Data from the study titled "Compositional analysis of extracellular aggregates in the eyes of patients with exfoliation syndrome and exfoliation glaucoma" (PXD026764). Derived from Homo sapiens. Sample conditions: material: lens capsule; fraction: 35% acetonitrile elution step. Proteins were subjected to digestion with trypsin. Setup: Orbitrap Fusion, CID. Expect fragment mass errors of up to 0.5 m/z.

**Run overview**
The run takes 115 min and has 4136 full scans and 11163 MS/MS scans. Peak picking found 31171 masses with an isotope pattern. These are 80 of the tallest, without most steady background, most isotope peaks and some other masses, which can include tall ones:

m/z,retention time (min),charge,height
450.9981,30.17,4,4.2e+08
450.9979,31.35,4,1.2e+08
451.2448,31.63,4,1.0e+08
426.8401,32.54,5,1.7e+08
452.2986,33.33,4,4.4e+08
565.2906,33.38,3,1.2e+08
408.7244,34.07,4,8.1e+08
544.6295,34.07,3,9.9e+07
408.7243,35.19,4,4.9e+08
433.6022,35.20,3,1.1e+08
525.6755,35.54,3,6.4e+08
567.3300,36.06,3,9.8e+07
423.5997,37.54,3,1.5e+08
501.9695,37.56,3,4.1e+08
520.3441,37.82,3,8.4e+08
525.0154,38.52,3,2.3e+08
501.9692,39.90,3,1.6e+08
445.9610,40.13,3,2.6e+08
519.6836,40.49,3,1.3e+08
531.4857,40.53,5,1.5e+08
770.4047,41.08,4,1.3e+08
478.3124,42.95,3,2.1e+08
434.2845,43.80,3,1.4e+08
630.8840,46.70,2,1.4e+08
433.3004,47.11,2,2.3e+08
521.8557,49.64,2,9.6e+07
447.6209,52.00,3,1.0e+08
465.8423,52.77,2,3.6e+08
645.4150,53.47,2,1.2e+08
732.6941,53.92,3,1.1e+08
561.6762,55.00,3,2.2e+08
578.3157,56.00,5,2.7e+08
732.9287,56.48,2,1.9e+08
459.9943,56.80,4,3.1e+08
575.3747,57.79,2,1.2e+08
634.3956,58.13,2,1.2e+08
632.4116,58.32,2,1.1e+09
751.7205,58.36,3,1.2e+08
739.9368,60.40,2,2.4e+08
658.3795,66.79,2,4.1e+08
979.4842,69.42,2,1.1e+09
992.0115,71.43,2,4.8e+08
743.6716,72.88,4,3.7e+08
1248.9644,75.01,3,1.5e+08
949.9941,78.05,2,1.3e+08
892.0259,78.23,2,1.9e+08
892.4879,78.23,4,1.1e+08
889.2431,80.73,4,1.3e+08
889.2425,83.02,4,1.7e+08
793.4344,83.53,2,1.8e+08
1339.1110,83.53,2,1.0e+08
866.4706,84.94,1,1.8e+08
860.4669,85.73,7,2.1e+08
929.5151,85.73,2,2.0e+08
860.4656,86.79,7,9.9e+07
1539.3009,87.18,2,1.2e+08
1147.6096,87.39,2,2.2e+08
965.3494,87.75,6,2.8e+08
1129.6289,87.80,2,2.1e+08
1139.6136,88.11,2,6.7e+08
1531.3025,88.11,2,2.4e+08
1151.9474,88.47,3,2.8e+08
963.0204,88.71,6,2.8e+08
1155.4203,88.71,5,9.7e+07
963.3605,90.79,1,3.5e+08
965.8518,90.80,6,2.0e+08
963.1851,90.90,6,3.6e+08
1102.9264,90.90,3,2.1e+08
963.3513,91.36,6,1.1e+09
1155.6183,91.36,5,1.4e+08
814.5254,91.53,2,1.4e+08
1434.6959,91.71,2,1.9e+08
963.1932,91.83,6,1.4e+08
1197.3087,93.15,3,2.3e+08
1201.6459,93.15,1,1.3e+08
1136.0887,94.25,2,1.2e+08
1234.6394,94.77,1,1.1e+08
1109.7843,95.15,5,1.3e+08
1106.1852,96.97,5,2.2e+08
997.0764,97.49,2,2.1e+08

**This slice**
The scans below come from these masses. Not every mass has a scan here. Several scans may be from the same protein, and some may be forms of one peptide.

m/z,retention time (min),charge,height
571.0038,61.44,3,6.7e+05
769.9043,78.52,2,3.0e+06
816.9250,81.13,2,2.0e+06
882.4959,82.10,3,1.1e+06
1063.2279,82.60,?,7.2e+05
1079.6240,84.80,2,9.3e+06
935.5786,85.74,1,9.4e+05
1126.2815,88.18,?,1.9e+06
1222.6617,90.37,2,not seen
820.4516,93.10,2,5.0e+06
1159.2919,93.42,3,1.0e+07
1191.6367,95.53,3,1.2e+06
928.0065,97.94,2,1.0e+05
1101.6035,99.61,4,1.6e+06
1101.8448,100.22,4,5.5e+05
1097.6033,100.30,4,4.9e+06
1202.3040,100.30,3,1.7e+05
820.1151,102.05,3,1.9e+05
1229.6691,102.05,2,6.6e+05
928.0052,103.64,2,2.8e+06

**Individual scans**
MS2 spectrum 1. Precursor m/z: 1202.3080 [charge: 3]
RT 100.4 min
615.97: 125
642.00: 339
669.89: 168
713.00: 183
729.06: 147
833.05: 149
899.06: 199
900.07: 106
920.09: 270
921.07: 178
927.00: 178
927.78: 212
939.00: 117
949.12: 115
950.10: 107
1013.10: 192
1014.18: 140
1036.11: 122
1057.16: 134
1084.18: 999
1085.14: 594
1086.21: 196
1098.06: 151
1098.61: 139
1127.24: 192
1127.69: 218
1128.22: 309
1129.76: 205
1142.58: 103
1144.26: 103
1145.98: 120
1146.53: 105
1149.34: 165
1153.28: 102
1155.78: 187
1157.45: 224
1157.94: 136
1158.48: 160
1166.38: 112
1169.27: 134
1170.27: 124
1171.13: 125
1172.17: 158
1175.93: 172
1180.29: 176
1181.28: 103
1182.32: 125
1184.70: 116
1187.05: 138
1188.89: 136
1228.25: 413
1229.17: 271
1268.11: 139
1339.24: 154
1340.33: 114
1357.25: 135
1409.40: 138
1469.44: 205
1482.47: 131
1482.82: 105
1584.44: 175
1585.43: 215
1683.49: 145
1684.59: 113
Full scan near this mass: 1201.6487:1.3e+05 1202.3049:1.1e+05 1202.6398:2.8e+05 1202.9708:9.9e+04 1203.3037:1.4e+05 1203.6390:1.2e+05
Annotation: y4 833.05; y5 920.09; y6 1057.16; y8 1171.13; y9 1228.25; y11 1469.44; y12 1584.44; y13 1683.49; y19^2+ 1155.78; b4 642.00; b5 713.00; b6 899.06; b7 1013.10; b8 1084.18; b11 1409.40; b20^2+ 1188.89; y10-17 1339.24; a9 1169.27; b6 iso1 900.07; y5 iso1 921.07; b7 iso1 1014.18; b8 iso1 1085.14; y9 iso1 1229.17; y10-17 iso1 1340.33; y12 iso1 1585.43; y13 iso1 1684.59
Hits: {"(+229.16)-LIADAWNAIPDNLDAVVDLQGGGHSYFFK(+229.16)": 0.90}

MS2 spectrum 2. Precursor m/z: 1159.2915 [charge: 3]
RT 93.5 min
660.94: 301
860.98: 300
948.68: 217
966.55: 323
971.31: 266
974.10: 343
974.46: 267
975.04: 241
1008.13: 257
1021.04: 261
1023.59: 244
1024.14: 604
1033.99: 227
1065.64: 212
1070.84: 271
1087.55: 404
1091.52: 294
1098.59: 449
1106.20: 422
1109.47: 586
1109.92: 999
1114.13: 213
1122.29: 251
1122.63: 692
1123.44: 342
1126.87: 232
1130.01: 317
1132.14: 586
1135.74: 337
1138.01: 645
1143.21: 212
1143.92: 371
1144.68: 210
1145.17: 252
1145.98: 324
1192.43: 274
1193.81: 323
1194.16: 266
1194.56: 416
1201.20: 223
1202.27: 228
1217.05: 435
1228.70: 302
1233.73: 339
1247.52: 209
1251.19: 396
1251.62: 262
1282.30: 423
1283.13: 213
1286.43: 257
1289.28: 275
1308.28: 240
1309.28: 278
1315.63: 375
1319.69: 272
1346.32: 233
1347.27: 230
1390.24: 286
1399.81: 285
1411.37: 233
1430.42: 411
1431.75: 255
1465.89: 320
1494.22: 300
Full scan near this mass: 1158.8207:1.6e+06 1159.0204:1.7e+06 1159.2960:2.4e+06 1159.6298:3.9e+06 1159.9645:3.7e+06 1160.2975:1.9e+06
Annotation: y7 974.46; y14^2+ 1008.13; y15^2+ 1065.64; b12^2+ 966.55; b13^2+ 1024.14; b16^2+ 1194.56; b17^2+ 1251.62; b18^2+ 1308.28; b22^2+ 1494.22
Hits: {"(+229.16)-YSPYYNTIDDLK(+229.16)DQIVDLTVGNNK(+229.16)": 0.80}

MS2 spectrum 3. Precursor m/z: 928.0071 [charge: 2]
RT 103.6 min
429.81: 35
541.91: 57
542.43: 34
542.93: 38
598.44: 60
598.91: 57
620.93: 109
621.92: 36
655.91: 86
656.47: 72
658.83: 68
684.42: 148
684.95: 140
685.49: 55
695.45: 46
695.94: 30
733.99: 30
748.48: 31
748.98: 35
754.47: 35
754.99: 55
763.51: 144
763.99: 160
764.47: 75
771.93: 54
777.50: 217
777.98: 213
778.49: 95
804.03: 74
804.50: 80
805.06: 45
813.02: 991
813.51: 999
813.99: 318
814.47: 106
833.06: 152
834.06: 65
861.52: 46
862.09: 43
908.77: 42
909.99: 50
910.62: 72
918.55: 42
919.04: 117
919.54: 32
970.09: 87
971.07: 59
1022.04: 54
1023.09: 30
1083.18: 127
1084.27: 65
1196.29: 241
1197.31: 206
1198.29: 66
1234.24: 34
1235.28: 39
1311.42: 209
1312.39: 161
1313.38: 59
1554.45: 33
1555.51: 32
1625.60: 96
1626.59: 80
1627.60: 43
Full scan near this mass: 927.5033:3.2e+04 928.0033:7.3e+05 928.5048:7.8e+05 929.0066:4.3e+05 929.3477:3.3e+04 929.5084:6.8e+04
Annotation: y6 658.83; y7 771.93; y9 1022.04; y11 1234.24; b3 620.93; b4 733.99; b5 833.06; b6 970.09; b7 1083.18; b8 1196.29; b9 1311.42; b9^2+ 655.91; b10^2+ 684.42; b11 1554.45; b11^2+ 777.50; b12 1625.60; b12^2+ 813.51; y7-17 754.99; b3 iso1 621.92; b5 iso1 834.06; b6 iso1 971.07; y9 iso1 1023.09; b7 iso1 1084.27; b8 iso1 1197.31; b9 iso1 1312.39; b11 iso1 1555.51; b12 iso1 1626.59
Hits: {"(+229.16)-LYDLVHLLDGWAPN": 0.99}

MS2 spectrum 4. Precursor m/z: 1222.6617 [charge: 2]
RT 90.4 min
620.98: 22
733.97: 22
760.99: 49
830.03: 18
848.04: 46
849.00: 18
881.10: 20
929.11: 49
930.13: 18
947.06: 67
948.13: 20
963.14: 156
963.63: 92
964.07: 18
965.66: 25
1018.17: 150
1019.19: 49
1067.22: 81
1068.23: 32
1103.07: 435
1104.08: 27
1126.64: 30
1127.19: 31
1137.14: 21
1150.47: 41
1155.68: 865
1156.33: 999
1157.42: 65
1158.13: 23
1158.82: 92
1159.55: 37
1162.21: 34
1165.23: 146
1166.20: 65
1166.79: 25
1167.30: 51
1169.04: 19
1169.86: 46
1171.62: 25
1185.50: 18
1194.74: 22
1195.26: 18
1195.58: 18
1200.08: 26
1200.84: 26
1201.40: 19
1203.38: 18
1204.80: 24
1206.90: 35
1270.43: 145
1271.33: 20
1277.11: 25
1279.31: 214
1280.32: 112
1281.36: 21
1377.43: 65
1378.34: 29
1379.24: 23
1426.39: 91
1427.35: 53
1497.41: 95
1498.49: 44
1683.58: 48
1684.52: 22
Annotation: y4 620.98; y5 733.97; y6 881.10; y7 1067.22; y9 1279.31; y10 1426.39; y11 1497.41; y13 1683.58; y15^2+ 963.14; b5 760.99; b6 848.04; b7 947.06; b8 1018.17; b9 1165.23; b11 1377.43; b7-18 929.11; b6 iso1 849.00; b7 iso1 948.13; b8 iso1 1019.19; y7 iso1 1068.23; b9 iso1 1166.20; y9 iso1 1280.32; b11 iso1 1378.34; y10 iso1 1427.35; y11 iso1 1498.49; y13 iso1 1684.52
Hits: {"(+229.16)-TSTLESVAFPDWFIASSK(+229.16)": 0.99}

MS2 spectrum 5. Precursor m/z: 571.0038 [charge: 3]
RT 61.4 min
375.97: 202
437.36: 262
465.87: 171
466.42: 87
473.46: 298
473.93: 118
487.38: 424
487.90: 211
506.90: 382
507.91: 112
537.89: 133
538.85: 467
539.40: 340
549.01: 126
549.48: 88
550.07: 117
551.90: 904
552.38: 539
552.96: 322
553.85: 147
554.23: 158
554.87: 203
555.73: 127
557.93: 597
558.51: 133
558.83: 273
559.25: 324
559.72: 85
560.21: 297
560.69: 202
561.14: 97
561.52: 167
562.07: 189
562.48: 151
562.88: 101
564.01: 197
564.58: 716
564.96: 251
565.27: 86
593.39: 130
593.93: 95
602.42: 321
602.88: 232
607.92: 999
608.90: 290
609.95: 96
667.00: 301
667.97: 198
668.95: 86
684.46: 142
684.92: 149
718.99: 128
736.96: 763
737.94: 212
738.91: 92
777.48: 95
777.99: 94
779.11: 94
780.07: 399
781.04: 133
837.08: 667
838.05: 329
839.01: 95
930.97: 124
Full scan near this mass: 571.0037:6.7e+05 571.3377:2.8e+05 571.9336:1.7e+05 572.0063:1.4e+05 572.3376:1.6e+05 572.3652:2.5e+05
Annotation: y1 375.97; y2 506.90; y3 607.92; y4 736.96; y5^2+ 437.36; y6^2+ 465.87; y10^2+ 684.46; b4 667.00; b5 780.07; b6 837.08; b7^2+ 487.38; b8^2+ 551.90; b9^2+ 602.42; precursor-18^3+ 564.58; y2 iso1 507.91; y3 iso1 608.90; y4 iso1 737.94; b5 iso1 781.04; b6 iso1 838.05
Hits: {"(+229.16)-LPNLLGHETMK(+229.16)": 0.99}

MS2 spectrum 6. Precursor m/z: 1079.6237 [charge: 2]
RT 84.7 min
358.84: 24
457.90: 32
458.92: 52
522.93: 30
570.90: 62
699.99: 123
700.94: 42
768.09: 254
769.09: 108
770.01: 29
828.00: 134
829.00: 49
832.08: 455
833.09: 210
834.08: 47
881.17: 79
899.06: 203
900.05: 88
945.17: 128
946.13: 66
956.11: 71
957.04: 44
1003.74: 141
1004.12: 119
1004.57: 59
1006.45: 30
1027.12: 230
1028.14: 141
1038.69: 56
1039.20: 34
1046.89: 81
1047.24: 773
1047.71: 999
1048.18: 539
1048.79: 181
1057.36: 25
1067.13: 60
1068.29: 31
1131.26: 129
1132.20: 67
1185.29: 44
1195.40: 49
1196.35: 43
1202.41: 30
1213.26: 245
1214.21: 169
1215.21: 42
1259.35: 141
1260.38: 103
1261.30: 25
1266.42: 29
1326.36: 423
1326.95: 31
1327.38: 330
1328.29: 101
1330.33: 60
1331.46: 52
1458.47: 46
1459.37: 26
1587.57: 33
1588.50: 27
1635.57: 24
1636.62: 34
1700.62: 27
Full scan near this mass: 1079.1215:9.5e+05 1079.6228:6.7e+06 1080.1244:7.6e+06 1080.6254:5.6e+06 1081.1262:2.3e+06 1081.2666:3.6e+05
Annotation: y2 522.93; y5 832.08; y6 945.17; y7 1131.26; y8 1202.41; y9 1259.35; y10 1330.33; y11 1458.47; y12 1587.57; y13 1700.62; b2 457.90; b3 570.90; b4 699.99; b5 828.00; b6 899.06; b7 956.11; b8 1027.12; b9 1213.26; b10 1326.36; b13 1635.57; b6-18 881.17; b4 iso1 700.94; b5 iso1 829.00; y5 iso1 833.09; b6 iso1 900.05; y6 iso1 946.13; b7 iso1 957.04; b8 iso1 1028.14; y7 iso1 1132.20; b9 iso1 1214.21; y9 iso1 1260.38; y10 iso1 1331.46; y11 iso1 1459.37; y12 iso1 1588.50
Hits: {"(+229.16)-EVLEQAGAWIPLVM(+15.99)K(+229.16)": 0.99}

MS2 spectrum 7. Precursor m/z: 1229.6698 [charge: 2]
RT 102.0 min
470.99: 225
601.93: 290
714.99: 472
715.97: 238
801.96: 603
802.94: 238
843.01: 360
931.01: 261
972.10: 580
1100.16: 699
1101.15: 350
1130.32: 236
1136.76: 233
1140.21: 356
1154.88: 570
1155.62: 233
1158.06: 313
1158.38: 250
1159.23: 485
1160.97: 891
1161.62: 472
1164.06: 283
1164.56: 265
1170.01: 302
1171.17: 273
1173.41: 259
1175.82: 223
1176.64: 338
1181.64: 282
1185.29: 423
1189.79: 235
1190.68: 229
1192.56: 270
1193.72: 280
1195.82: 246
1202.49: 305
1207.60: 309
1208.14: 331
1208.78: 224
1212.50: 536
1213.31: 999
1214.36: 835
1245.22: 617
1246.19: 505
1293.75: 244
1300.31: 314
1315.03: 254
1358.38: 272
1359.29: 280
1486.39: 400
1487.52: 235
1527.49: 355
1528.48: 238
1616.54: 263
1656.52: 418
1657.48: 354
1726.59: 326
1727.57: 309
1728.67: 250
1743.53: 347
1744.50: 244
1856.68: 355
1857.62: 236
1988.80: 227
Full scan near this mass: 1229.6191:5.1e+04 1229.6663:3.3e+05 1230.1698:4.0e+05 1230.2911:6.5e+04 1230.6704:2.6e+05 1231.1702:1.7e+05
Annotation: y7 801.96; y8 931.01; y10 1158.38; y11 1245.22; y12 1358.38; y13 1486.39; y15 1743.53; y16 1856.68; b2 470.99; b3 601.93; b4 714.99; b5 843.01; b6 972.10; b7 1100.16; b8 1213.31; b9 1300.31; b11 1527.49; b12 1656.52; a8 1185.29; b4 iso1 715.97; y7 iso1 802.94; b7 iso1 1101.15; b8 iso1 1214.36; y11 iso1 1246.19; y12 iso1 1359.29; y13 iso1 1487.52; b11 iso1 1528.48; b12 iso1 1657.48; y15 iso1 1744.50; y16 iso1 1857.62
Hits: {"(+229.16)-LQMIQEQISNLEAQITDVR": 0.99}

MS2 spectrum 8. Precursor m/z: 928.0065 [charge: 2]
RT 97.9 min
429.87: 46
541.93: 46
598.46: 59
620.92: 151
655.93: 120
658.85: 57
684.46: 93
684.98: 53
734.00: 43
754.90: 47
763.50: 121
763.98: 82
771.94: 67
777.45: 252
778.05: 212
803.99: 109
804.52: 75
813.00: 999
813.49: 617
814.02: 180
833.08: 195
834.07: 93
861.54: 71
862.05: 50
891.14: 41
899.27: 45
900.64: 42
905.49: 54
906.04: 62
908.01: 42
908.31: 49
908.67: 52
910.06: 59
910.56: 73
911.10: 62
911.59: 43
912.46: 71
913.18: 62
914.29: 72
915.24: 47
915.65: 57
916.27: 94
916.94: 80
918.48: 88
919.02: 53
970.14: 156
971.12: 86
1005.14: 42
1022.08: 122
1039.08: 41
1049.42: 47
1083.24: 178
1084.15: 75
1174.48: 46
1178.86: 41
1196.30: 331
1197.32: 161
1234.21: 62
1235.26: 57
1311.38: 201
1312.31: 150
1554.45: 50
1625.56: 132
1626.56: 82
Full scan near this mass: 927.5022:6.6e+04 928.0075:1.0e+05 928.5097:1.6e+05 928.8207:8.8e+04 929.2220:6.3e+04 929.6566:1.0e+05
The same precursor as scan 3, but 6 min earlier. Shared peaks include that scan's b9^2+, b10^2+, b11, b12, y6, y7, y9 and y11.
Annotation: y6 658.85; y7 771.94; y9 1022.08; y11 1234.21; b3 620.92; b4 734.00; b5 833.08; b6 970.14; b7 1083.24; b8 1196.30; b9 1311.38; b9^2+ 655.93; b10^2+ 684.46; b11 1554.45; b12 1625.56; b12^2+ 813.00; y7-17 754.90; y9-17 1005.14; b5 iso1 834.07; b6 iso1 971.12; b7 iso1 1084.15; b8 iso1 1197.32; y11 iso1 1235.26; b9 iso1 1312.31; b12 iso1 1626.56
Hits: {"(+229.16)-LYDLVHLLDGWAPN": 0.99}

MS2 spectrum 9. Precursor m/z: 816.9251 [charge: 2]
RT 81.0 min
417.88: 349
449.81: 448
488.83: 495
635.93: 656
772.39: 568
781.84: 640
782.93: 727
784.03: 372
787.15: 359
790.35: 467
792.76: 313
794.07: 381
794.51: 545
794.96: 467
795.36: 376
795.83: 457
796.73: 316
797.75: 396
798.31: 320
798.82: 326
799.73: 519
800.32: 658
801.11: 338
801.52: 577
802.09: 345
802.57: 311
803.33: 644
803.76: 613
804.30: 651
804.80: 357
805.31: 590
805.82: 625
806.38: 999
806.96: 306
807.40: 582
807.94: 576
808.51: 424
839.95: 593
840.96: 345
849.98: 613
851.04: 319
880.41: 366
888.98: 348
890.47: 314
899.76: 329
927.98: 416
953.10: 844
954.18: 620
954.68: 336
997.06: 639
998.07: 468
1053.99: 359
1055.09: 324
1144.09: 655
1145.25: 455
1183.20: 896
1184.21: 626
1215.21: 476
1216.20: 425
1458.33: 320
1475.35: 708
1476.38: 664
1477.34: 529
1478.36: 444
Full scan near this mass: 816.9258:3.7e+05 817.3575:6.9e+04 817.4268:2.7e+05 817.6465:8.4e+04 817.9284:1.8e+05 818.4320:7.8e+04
Annotation: y3 449.81; y7 849.98; y8 997.06; y9 1144.09; y10 1215.21; b2 417.88; b3 488.83; b4 635.93; b5 782.93; b6 839.95; b7 953.10; b9 1183.20; b11 1458.33; precursor-18^2+ 807.94; b5 iso1 784.03; b6 iso1 840.96; y7 iso1 851.04; b7 iso1 954.18; y8 iso1 998.07; y9 iso1 1145.25; b9 iso1 1184.21; y10 iso1 1216.20
Hits: {"(+229.16)-GMAFFGLTEFQR": 0.98}

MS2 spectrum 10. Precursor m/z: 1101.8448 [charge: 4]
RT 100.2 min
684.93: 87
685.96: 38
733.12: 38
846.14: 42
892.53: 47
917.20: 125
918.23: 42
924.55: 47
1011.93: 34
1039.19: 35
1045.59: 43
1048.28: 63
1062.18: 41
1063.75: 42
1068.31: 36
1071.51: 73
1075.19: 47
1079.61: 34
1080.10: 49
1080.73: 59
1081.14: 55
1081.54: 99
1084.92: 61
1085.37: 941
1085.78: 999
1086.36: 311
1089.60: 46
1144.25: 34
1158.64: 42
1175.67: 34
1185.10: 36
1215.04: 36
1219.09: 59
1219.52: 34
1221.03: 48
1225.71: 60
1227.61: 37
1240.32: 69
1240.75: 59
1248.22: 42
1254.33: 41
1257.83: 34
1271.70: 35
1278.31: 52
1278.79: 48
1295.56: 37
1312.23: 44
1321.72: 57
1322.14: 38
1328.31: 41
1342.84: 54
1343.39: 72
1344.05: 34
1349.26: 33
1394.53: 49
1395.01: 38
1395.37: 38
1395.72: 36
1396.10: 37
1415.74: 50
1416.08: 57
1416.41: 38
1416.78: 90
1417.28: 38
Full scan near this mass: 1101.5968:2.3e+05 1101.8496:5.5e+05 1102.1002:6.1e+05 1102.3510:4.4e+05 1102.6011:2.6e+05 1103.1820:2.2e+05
Annotation: y2 733.12; y4 917.20; y5 1048.28; y21^3+ 1081.54; b4 684.93; b4 iso1 685.96; y4 iso1 918.23
Hits: {"(+229.16)-QVLDNLTM(+15.99)EK(+229.16)SDLEMQYETLQEELMALK(+229.16)K(+229.16) picked at isotope +1": 0.55, "(+229.16)-QVLDNLTMEK(+229.16)SDLEM(+15.99)QYETLQEELMALK(+229.16)K(+229.16) picked at isotope +1": 0.10, "(+229.16)-QVLDNLTM(+15.99)EK(+229.16)SDLEMQYETLQ(+0.98)EELMALK(+229.16)K(+229.16)": 0.10, "(+229.16)-QVLDN(+0.98)LTM(+15.99)EK(+229.16)SDLEMQYETLQEELMALK(+229.16)K(+229.16)": 0.10}

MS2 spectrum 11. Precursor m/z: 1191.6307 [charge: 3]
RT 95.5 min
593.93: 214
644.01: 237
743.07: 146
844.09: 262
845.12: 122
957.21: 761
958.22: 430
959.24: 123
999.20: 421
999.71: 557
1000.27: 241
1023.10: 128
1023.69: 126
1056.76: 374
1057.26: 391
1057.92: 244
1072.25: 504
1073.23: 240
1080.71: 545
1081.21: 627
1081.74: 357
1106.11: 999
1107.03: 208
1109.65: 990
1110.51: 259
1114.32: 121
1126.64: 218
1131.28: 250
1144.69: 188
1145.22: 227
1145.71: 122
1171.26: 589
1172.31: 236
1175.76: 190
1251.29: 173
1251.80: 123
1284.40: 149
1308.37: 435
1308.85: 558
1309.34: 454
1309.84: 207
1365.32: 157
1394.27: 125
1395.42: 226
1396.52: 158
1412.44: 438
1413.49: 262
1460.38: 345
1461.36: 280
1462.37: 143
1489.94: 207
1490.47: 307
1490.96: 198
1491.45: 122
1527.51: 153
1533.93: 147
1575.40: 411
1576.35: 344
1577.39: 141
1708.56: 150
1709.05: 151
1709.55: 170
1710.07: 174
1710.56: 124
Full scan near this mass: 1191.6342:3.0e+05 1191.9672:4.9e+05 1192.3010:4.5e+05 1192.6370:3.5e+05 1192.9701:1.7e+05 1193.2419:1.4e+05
Annotation: y4 644.01; y5 743.07; y6 844.09; y7 957.21; y8 1072.25; y9 1171.26; y10 1284.40; y11 1412.44; y12 1527.51; y14^2+ 999.71; y15^2+ 1057.26; y16^2+ 1114.32; y22^2+ 1490.47; y23^2+ 1533.93; b3 593.93; b7 1131.28; b10 1460.38; b11 1575.40; b13^2+ 1023.69; b14^2+ 1081.21; b15^2+ 1145.22; b17^2+ 1251.29; b18^2+ 1308.85; b19^2+ 1365.32; y11-17 1395.42; y6 iso1 845.12; y7 iso1 958.22; y8 iso1 1073.23; y9 iso1 1172.31; y11-17 iso1 1396.52; y11 iso1 1413.49; b10 iso1 1461.36; b11 iso1 1576.35
Hits: {"(+229.16)-NYSPYYNTIDDLK(+229.16)DQIVDLTVGNN(-17.03)K(+229.16)": 0.35, "(+229.16)-NYSPYYNTIDDLK(+229.16)DQIVDLTVGN(-17.03)NK(+229.16)": 0.35}
The doubt is over which residue is modified.

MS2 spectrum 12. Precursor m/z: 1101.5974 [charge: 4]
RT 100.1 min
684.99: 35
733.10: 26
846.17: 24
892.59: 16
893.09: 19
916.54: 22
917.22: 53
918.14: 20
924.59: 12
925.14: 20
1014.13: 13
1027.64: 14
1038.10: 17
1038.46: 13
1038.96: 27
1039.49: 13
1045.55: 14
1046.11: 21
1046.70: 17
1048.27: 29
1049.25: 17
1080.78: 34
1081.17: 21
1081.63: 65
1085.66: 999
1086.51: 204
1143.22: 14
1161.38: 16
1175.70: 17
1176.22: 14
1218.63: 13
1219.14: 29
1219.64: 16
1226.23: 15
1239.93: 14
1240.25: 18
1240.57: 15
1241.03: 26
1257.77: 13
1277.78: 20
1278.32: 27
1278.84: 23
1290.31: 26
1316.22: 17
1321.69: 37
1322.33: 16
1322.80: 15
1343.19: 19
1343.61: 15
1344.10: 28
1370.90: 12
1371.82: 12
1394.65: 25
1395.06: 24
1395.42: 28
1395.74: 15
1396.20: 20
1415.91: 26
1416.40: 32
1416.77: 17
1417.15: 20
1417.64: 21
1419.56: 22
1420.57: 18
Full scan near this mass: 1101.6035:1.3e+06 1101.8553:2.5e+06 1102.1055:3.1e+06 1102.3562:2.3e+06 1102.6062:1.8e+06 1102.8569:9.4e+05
Annotation: y2 733.10; y3 846.17; y4 917.22; y5 1048.27; y8 1419.56; b4 684.99; y4 iso1 918.14; y5 iso1 1049.25; y8 iso1 1420.57
Hits: {"(+229.16)-QVLDNLTM(+15.99)EK(+229.16)SDLEMQYETLQEELMALK(+229.16)K(+229.16)": 0.75, "(+229.16)-QVLDNLTMEK(+229.16)SDLEM(+15.99)QYETLQEELMALK(+229.16)K(+229.16)": 0.20}
The doubt is over which residue is modified.

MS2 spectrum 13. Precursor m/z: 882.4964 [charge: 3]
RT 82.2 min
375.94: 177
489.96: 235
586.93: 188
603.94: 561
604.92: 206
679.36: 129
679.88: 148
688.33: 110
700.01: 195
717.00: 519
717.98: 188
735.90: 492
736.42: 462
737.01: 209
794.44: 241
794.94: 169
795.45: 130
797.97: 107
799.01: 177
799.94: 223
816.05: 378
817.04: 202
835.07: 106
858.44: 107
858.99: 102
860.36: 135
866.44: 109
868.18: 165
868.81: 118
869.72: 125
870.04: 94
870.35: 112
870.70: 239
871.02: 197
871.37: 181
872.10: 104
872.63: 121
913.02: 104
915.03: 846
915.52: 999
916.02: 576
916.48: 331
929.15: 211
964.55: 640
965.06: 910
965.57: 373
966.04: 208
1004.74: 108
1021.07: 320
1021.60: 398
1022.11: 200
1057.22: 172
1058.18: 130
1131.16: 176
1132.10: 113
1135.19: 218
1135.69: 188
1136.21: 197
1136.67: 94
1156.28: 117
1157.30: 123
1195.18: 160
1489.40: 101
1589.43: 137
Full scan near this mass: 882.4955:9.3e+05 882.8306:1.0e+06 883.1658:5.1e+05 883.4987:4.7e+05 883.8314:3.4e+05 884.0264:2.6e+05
Annotation: y1 375.94; y2 489.96; y3 603.94; y5 816.05; y6 929.15; y7 1057.22; y8 1156.28; b9 1131.16; b13 1489.40; b14^2+ 794.44; b15^2+ 858.99; b16^2+ 915.52; b18^2+ 1021.60; y3-17 586.93; b13-18^2+ 735.90; y4-17 or b5-17 700.01; y4 or b5 717.00; y16^2+ or b17^2+ 965.06; b20^2+ or y19-18^2+ 1135.19; y3 iso1 604.92; y5 iso1 817.04; y7 iso1 1058.18; b9 iso1 1132.10
Hits: {"(+229.16)-GALMDSQQASGTIVQIVINNK(+229.16)": 0.99}

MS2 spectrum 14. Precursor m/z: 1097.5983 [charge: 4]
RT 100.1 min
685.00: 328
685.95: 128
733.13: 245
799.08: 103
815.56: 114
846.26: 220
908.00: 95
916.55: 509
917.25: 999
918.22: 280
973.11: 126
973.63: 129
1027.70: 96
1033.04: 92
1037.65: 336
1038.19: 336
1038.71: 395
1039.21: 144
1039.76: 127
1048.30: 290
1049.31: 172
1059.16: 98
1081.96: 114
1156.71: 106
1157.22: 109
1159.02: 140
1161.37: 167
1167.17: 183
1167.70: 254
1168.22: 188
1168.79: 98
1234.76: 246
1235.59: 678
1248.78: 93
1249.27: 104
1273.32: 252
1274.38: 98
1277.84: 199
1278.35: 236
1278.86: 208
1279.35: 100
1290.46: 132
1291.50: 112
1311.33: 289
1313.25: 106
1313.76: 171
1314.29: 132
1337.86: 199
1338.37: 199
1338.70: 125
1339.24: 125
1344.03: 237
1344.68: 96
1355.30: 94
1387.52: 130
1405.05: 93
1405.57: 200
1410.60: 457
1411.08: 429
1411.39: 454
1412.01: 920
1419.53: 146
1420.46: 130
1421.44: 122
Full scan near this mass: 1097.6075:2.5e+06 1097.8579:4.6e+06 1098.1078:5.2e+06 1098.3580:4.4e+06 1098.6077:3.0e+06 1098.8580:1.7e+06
Annotation: y2 733.13; y3 846.26; y4 917.25; y5 1048.30; y6 1161.37; y7 1290.46; y8 1419.53; y15^2+ 1156.71; y17^2+ 1277.84; y20^3+ 1038.71; b4 685.00; b5 799.08; b9 1273.32; b12^2+ 916.55; b14^2+ 1038.19; b16^2+ 1167.17; b17^2+ 1248.78; b18^2+ 1313.25; b4 iso1 685.95; y4 iso1 918.22; y5 iso1 1049.31; b9 iso1 1274.38; y7 iso1 1291.50
Hits: {"(+229.16)-QVLDNLTMEK(+229.16)SDLEMQYETLQEELMALK(+229.16)K(+229.16)": 0.99}

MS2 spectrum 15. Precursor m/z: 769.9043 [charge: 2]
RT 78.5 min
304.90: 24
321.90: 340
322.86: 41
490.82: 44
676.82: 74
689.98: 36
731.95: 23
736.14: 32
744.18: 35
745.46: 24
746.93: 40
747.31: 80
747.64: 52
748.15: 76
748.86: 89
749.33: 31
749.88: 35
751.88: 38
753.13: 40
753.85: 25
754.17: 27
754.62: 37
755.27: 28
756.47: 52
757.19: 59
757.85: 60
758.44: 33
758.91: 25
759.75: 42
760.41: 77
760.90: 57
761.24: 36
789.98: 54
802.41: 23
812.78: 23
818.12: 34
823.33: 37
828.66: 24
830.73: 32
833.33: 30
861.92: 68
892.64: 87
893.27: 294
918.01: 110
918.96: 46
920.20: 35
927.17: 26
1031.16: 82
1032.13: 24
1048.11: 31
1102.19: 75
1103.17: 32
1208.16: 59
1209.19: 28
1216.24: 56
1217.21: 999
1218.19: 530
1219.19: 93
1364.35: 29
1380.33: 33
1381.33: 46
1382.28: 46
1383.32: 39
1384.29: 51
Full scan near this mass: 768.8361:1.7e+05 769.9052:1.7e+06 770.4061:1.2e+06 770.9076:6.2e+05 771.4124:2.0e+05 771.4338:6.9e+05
Annotation: y2 321.90; y8 1048.11; y9 1208.16; b4 789.98; b5 918.01; b6 1031.16; b7 1102.19; b8 1217.21; b9 1364.35; y6-17 731.95; b5 iso1 918.96; b6 iso1 1032.13; b7 iso1 1103.17; y9 iso1 1209.19; b8 iso1 1218.19
Hits: {"(+229.16)-TC(+57.02)WLQLADFR": 0.98}

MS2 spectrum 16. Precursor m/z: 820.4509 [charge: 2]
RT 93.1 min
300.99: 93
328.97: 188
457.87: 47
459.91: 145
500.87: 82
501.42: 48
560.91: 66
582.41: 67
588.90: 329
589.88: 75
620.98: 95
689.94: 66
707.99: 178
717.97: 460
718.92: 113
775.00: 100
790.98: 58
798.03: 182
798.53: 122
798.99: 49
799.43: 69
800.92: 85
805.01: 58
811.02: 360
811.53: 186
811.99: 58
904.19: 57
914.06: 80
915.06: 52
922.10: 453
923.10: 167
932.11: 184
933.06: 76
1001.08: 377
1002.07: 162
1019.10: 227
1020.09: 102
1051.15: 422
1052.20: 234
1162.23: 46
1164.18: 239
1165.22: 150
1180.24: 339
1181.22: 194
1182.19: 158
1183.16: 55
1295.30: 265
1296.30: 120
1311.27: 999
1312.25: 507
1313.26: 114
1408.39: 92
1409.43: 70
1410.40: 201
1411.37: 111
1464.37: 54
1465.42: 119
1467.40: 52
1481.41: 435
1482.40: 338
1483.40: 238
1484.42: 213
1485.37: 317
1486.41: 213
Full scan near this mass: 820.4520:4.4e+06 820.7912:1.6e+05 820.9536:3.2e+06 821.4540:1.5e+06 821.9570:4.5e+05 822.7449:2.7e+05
Annotation: y4 457.87; y5 620.98; y6 707.99; y8 922.10; y9 1051.15; y10 1180.24; y11 1311.27; b1 328.97; b2 459.91; b3 588.90; b4 717.97; b6 932.11; b7 1019.10; b9 1295.30; b10 1408.39; b11 1465.42; y10-18 1162.23; b5-18 800.92; b6-18 914.06; b7-18 1001.08; b8-18 1164.18; a1 300.99; a3 560.91; a5 790.98; precursor-18^2+ 811.02; b3 iso1 589.88; b4 iso1 718.92; b6-18 iso1 915.06; y8 iso1 923.10; b6 iso1 933.06; b7-18 iso1 1002.07; b7 iso1 1020.09; y9 iso1 1052.20; b8-18 iso1 1165.22; y10 iso1 1181.22; b9 iso1 1296.30; y11 iso1 1312.25; b10 iso1 1409.43
Hits: {"(+229.16)-VMEETLSYLLGR": 0.99}

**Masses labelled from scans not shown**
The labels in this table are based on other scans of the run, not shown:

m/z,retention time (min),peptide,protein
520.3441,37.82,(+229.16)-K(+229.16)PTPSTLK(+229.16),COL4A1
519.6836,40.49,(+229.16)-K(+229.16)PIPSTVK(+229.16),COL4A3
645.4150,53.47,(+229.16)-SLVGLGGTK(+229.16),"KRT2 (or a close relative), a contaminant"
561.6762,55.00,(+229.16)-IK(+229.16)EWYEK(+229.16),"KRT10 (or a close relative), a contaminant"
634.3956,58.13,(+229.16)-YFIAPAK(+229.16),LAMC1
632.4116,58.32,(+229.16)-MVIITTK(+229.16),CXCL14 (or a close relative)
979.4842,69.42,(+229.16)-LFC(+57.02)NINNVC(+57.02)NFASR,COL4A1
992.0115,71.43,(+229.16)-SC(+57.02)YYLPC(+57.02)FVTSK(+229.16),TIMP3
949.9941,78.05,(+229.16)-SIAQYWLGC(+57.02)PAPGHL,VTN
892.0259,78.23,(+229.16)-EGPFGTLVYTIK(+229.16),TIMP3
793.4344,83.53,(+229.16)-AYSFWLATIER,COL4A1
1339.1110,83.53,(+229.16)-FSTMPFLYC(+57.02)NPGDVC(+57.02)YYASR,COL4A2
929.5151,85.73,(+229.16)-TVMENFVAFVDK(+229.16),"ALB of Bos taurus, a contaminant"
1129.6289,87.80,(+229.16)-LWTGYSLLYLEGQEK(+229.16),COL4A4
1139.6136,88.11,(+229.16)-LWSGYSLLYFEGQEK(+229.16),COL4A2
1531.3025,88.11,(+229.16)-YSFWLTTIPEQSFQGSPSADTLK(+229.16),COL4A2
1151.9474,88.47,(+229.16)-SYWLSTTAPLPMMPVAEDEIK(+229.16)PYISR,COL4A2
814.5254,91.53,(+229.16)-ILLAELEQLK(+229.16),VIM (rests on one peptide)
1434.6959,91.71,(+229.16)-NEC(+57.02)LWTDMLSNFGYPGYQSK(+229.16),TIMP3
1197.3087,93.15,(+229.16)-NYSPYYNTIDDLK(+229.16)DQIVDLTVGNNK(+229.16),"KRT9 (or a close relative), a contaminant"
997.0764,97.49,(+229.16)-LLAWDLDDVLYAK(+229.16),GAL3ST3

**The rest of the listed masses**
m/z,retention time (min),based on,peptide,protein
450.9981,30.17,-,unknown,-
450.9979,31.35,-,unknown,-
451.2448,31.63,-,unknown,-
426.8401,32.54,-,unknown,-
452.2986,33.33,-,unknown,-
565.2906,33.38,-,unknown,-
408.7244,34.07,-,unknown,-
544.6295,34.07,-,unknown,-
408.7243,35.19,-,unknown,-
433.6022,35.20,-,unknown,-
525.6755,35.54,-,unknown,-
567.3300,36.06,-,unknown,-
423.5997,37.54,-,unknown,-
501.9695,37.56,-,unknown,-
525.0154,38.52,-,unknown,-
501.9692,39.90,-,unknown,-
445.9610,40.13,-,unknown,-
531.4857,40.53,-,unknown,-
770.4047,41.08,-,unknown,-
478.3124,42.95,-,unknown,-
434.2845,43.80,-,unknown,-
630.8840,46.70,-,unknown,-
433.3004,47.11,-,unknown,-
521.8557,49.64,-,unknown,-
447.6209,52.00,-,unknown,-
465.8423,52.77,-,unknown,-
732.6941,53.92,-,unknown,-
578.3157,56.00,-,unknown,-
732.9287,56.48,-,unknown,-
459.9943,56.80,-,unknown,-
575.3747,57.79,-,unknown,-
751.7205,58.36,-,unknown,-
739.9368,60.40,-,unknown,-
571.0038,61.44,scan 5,(+229.16)-LPNLLGHETMK(+229.16),SFRP2
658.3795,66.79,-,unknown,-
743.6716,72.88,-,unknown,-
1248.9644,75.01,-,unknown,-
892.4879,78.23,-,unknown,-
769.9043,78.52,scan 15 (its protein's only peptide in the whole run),(+229.16)-TC(+57.02)WLQLADFR,WNT5A (rests on one peptide)
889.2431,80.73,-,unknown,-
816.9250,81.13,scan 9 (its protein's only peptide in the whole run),(+229.16)-GMAFFGLTEFQR,HS6ST1 (rests on one peptide)
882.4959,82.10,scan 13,(+229.16)-GALMDSQQASGTIVQIVINNK(+229.16),CHRDL1
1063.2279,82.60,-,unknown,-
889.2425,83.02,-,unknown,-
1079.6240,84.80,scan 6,(+229.16)-EVLEQAGAWIPLVM(+15.99)K(+229.16),SFRP2
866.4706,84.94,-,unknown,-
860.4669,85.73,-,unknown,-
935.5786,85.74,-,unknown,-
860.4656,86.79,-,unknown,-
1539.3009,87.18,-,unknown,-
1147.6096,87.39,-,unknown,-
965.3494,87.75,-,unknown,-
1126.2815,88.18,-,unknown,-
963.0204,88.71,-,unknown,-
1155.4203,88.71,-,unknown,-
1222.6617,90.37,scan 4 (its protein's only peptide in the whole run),(+229.16)-TSTLESVAFPDWFIASSK(+229.16),IL36G (rests on one peptide)
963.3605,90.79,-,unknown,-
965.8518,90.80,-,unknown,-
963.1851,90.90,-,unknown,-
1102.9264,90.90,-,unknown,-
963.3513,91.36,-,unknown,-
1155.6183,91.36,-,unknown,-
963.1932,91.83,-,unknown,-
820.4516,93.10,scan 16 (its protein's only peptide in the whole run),(+229.16)-VMEETLSYLLGR,ARG1 (rests on one peptide)
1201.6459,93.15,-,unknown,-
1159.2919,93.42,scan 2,(+229.16)-YSPYYNTIDDLK(+229.16)DQIVDLTVGNNK(+229.16) (uncertain),"KRT9 (or a close relative), a contaminant, if the peptide is right"
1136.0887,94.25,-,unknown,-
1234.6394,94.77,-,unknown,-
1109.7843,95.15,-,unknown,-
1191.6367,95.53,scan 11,(+229.16)-NYSPYYNTIDDLK(+229.16)DQIVDLTVGNN(-17.03)K(+229.16) (only a guess),"KRT9 (or a close relative), a contaminant, if the peptide is right"
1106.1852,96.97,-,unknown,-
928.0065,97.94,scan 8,(+229.16)-LYDLVHLLDGWAPN,LRIT1
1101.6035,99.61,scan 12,(+229.16)-QVLDNLTM(+15.99)EK(+229.16)SDLEMQYETLQEELMALK(+229.16)K(+229.16) (site uncertain),"KRT9 (or a close relative), a contaminant"
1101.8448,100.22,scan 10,(+229.16)-QVLDNLTM(+15.99)EK(+229.16)SDLEMQYETLQEELMALK(+229.16)K(+229.16) picked at isotope +1 (modification uncertain),"KRT9 (or a close relative), a contaminant"
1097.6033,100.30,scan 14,(+229.16)-QVLDNLTMEK(+229.16)SDLEMQYETLQEELMALK(+229.16)K(+229.16),"KRT9 (or a close relative), a contaminant"
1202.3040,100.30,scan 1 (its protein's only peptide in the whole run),(+229.16)-LIADAWNAIPDNLDAVVDLQGGGHSYFFK(+229.16),MMP2 (rests on one peptide)
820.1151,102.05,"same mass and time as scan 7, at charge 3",(+229.16)-LQMIQEQISNLEAQITDVR,"KRT9 (or a close relative), a contaminant"
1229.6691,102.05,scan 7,(+229.16)-LQMIQEQISNLEAQITDVR,"KRT9 (or a close relative), a contaminant"
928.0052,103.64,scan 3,(+229.16)-LYDLVHLLDGWAPN,LRIT1

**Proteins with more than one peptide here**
- Scans 5 and 6: 2 peptides of Secreted frizzled-related protein 2 (SFRP2, Q96HF1). These scans cover residues 60-85 of its 295 residues.
- Scans 7, 10, 12 and 14: 2 peptides of Keratin, type I cytoskeletal 9 (KRT9, P35527), a common contaminant. These scans cover residues 262-290 and 409-427 of its 623 residues. Scans 2 and 11 may belong here too.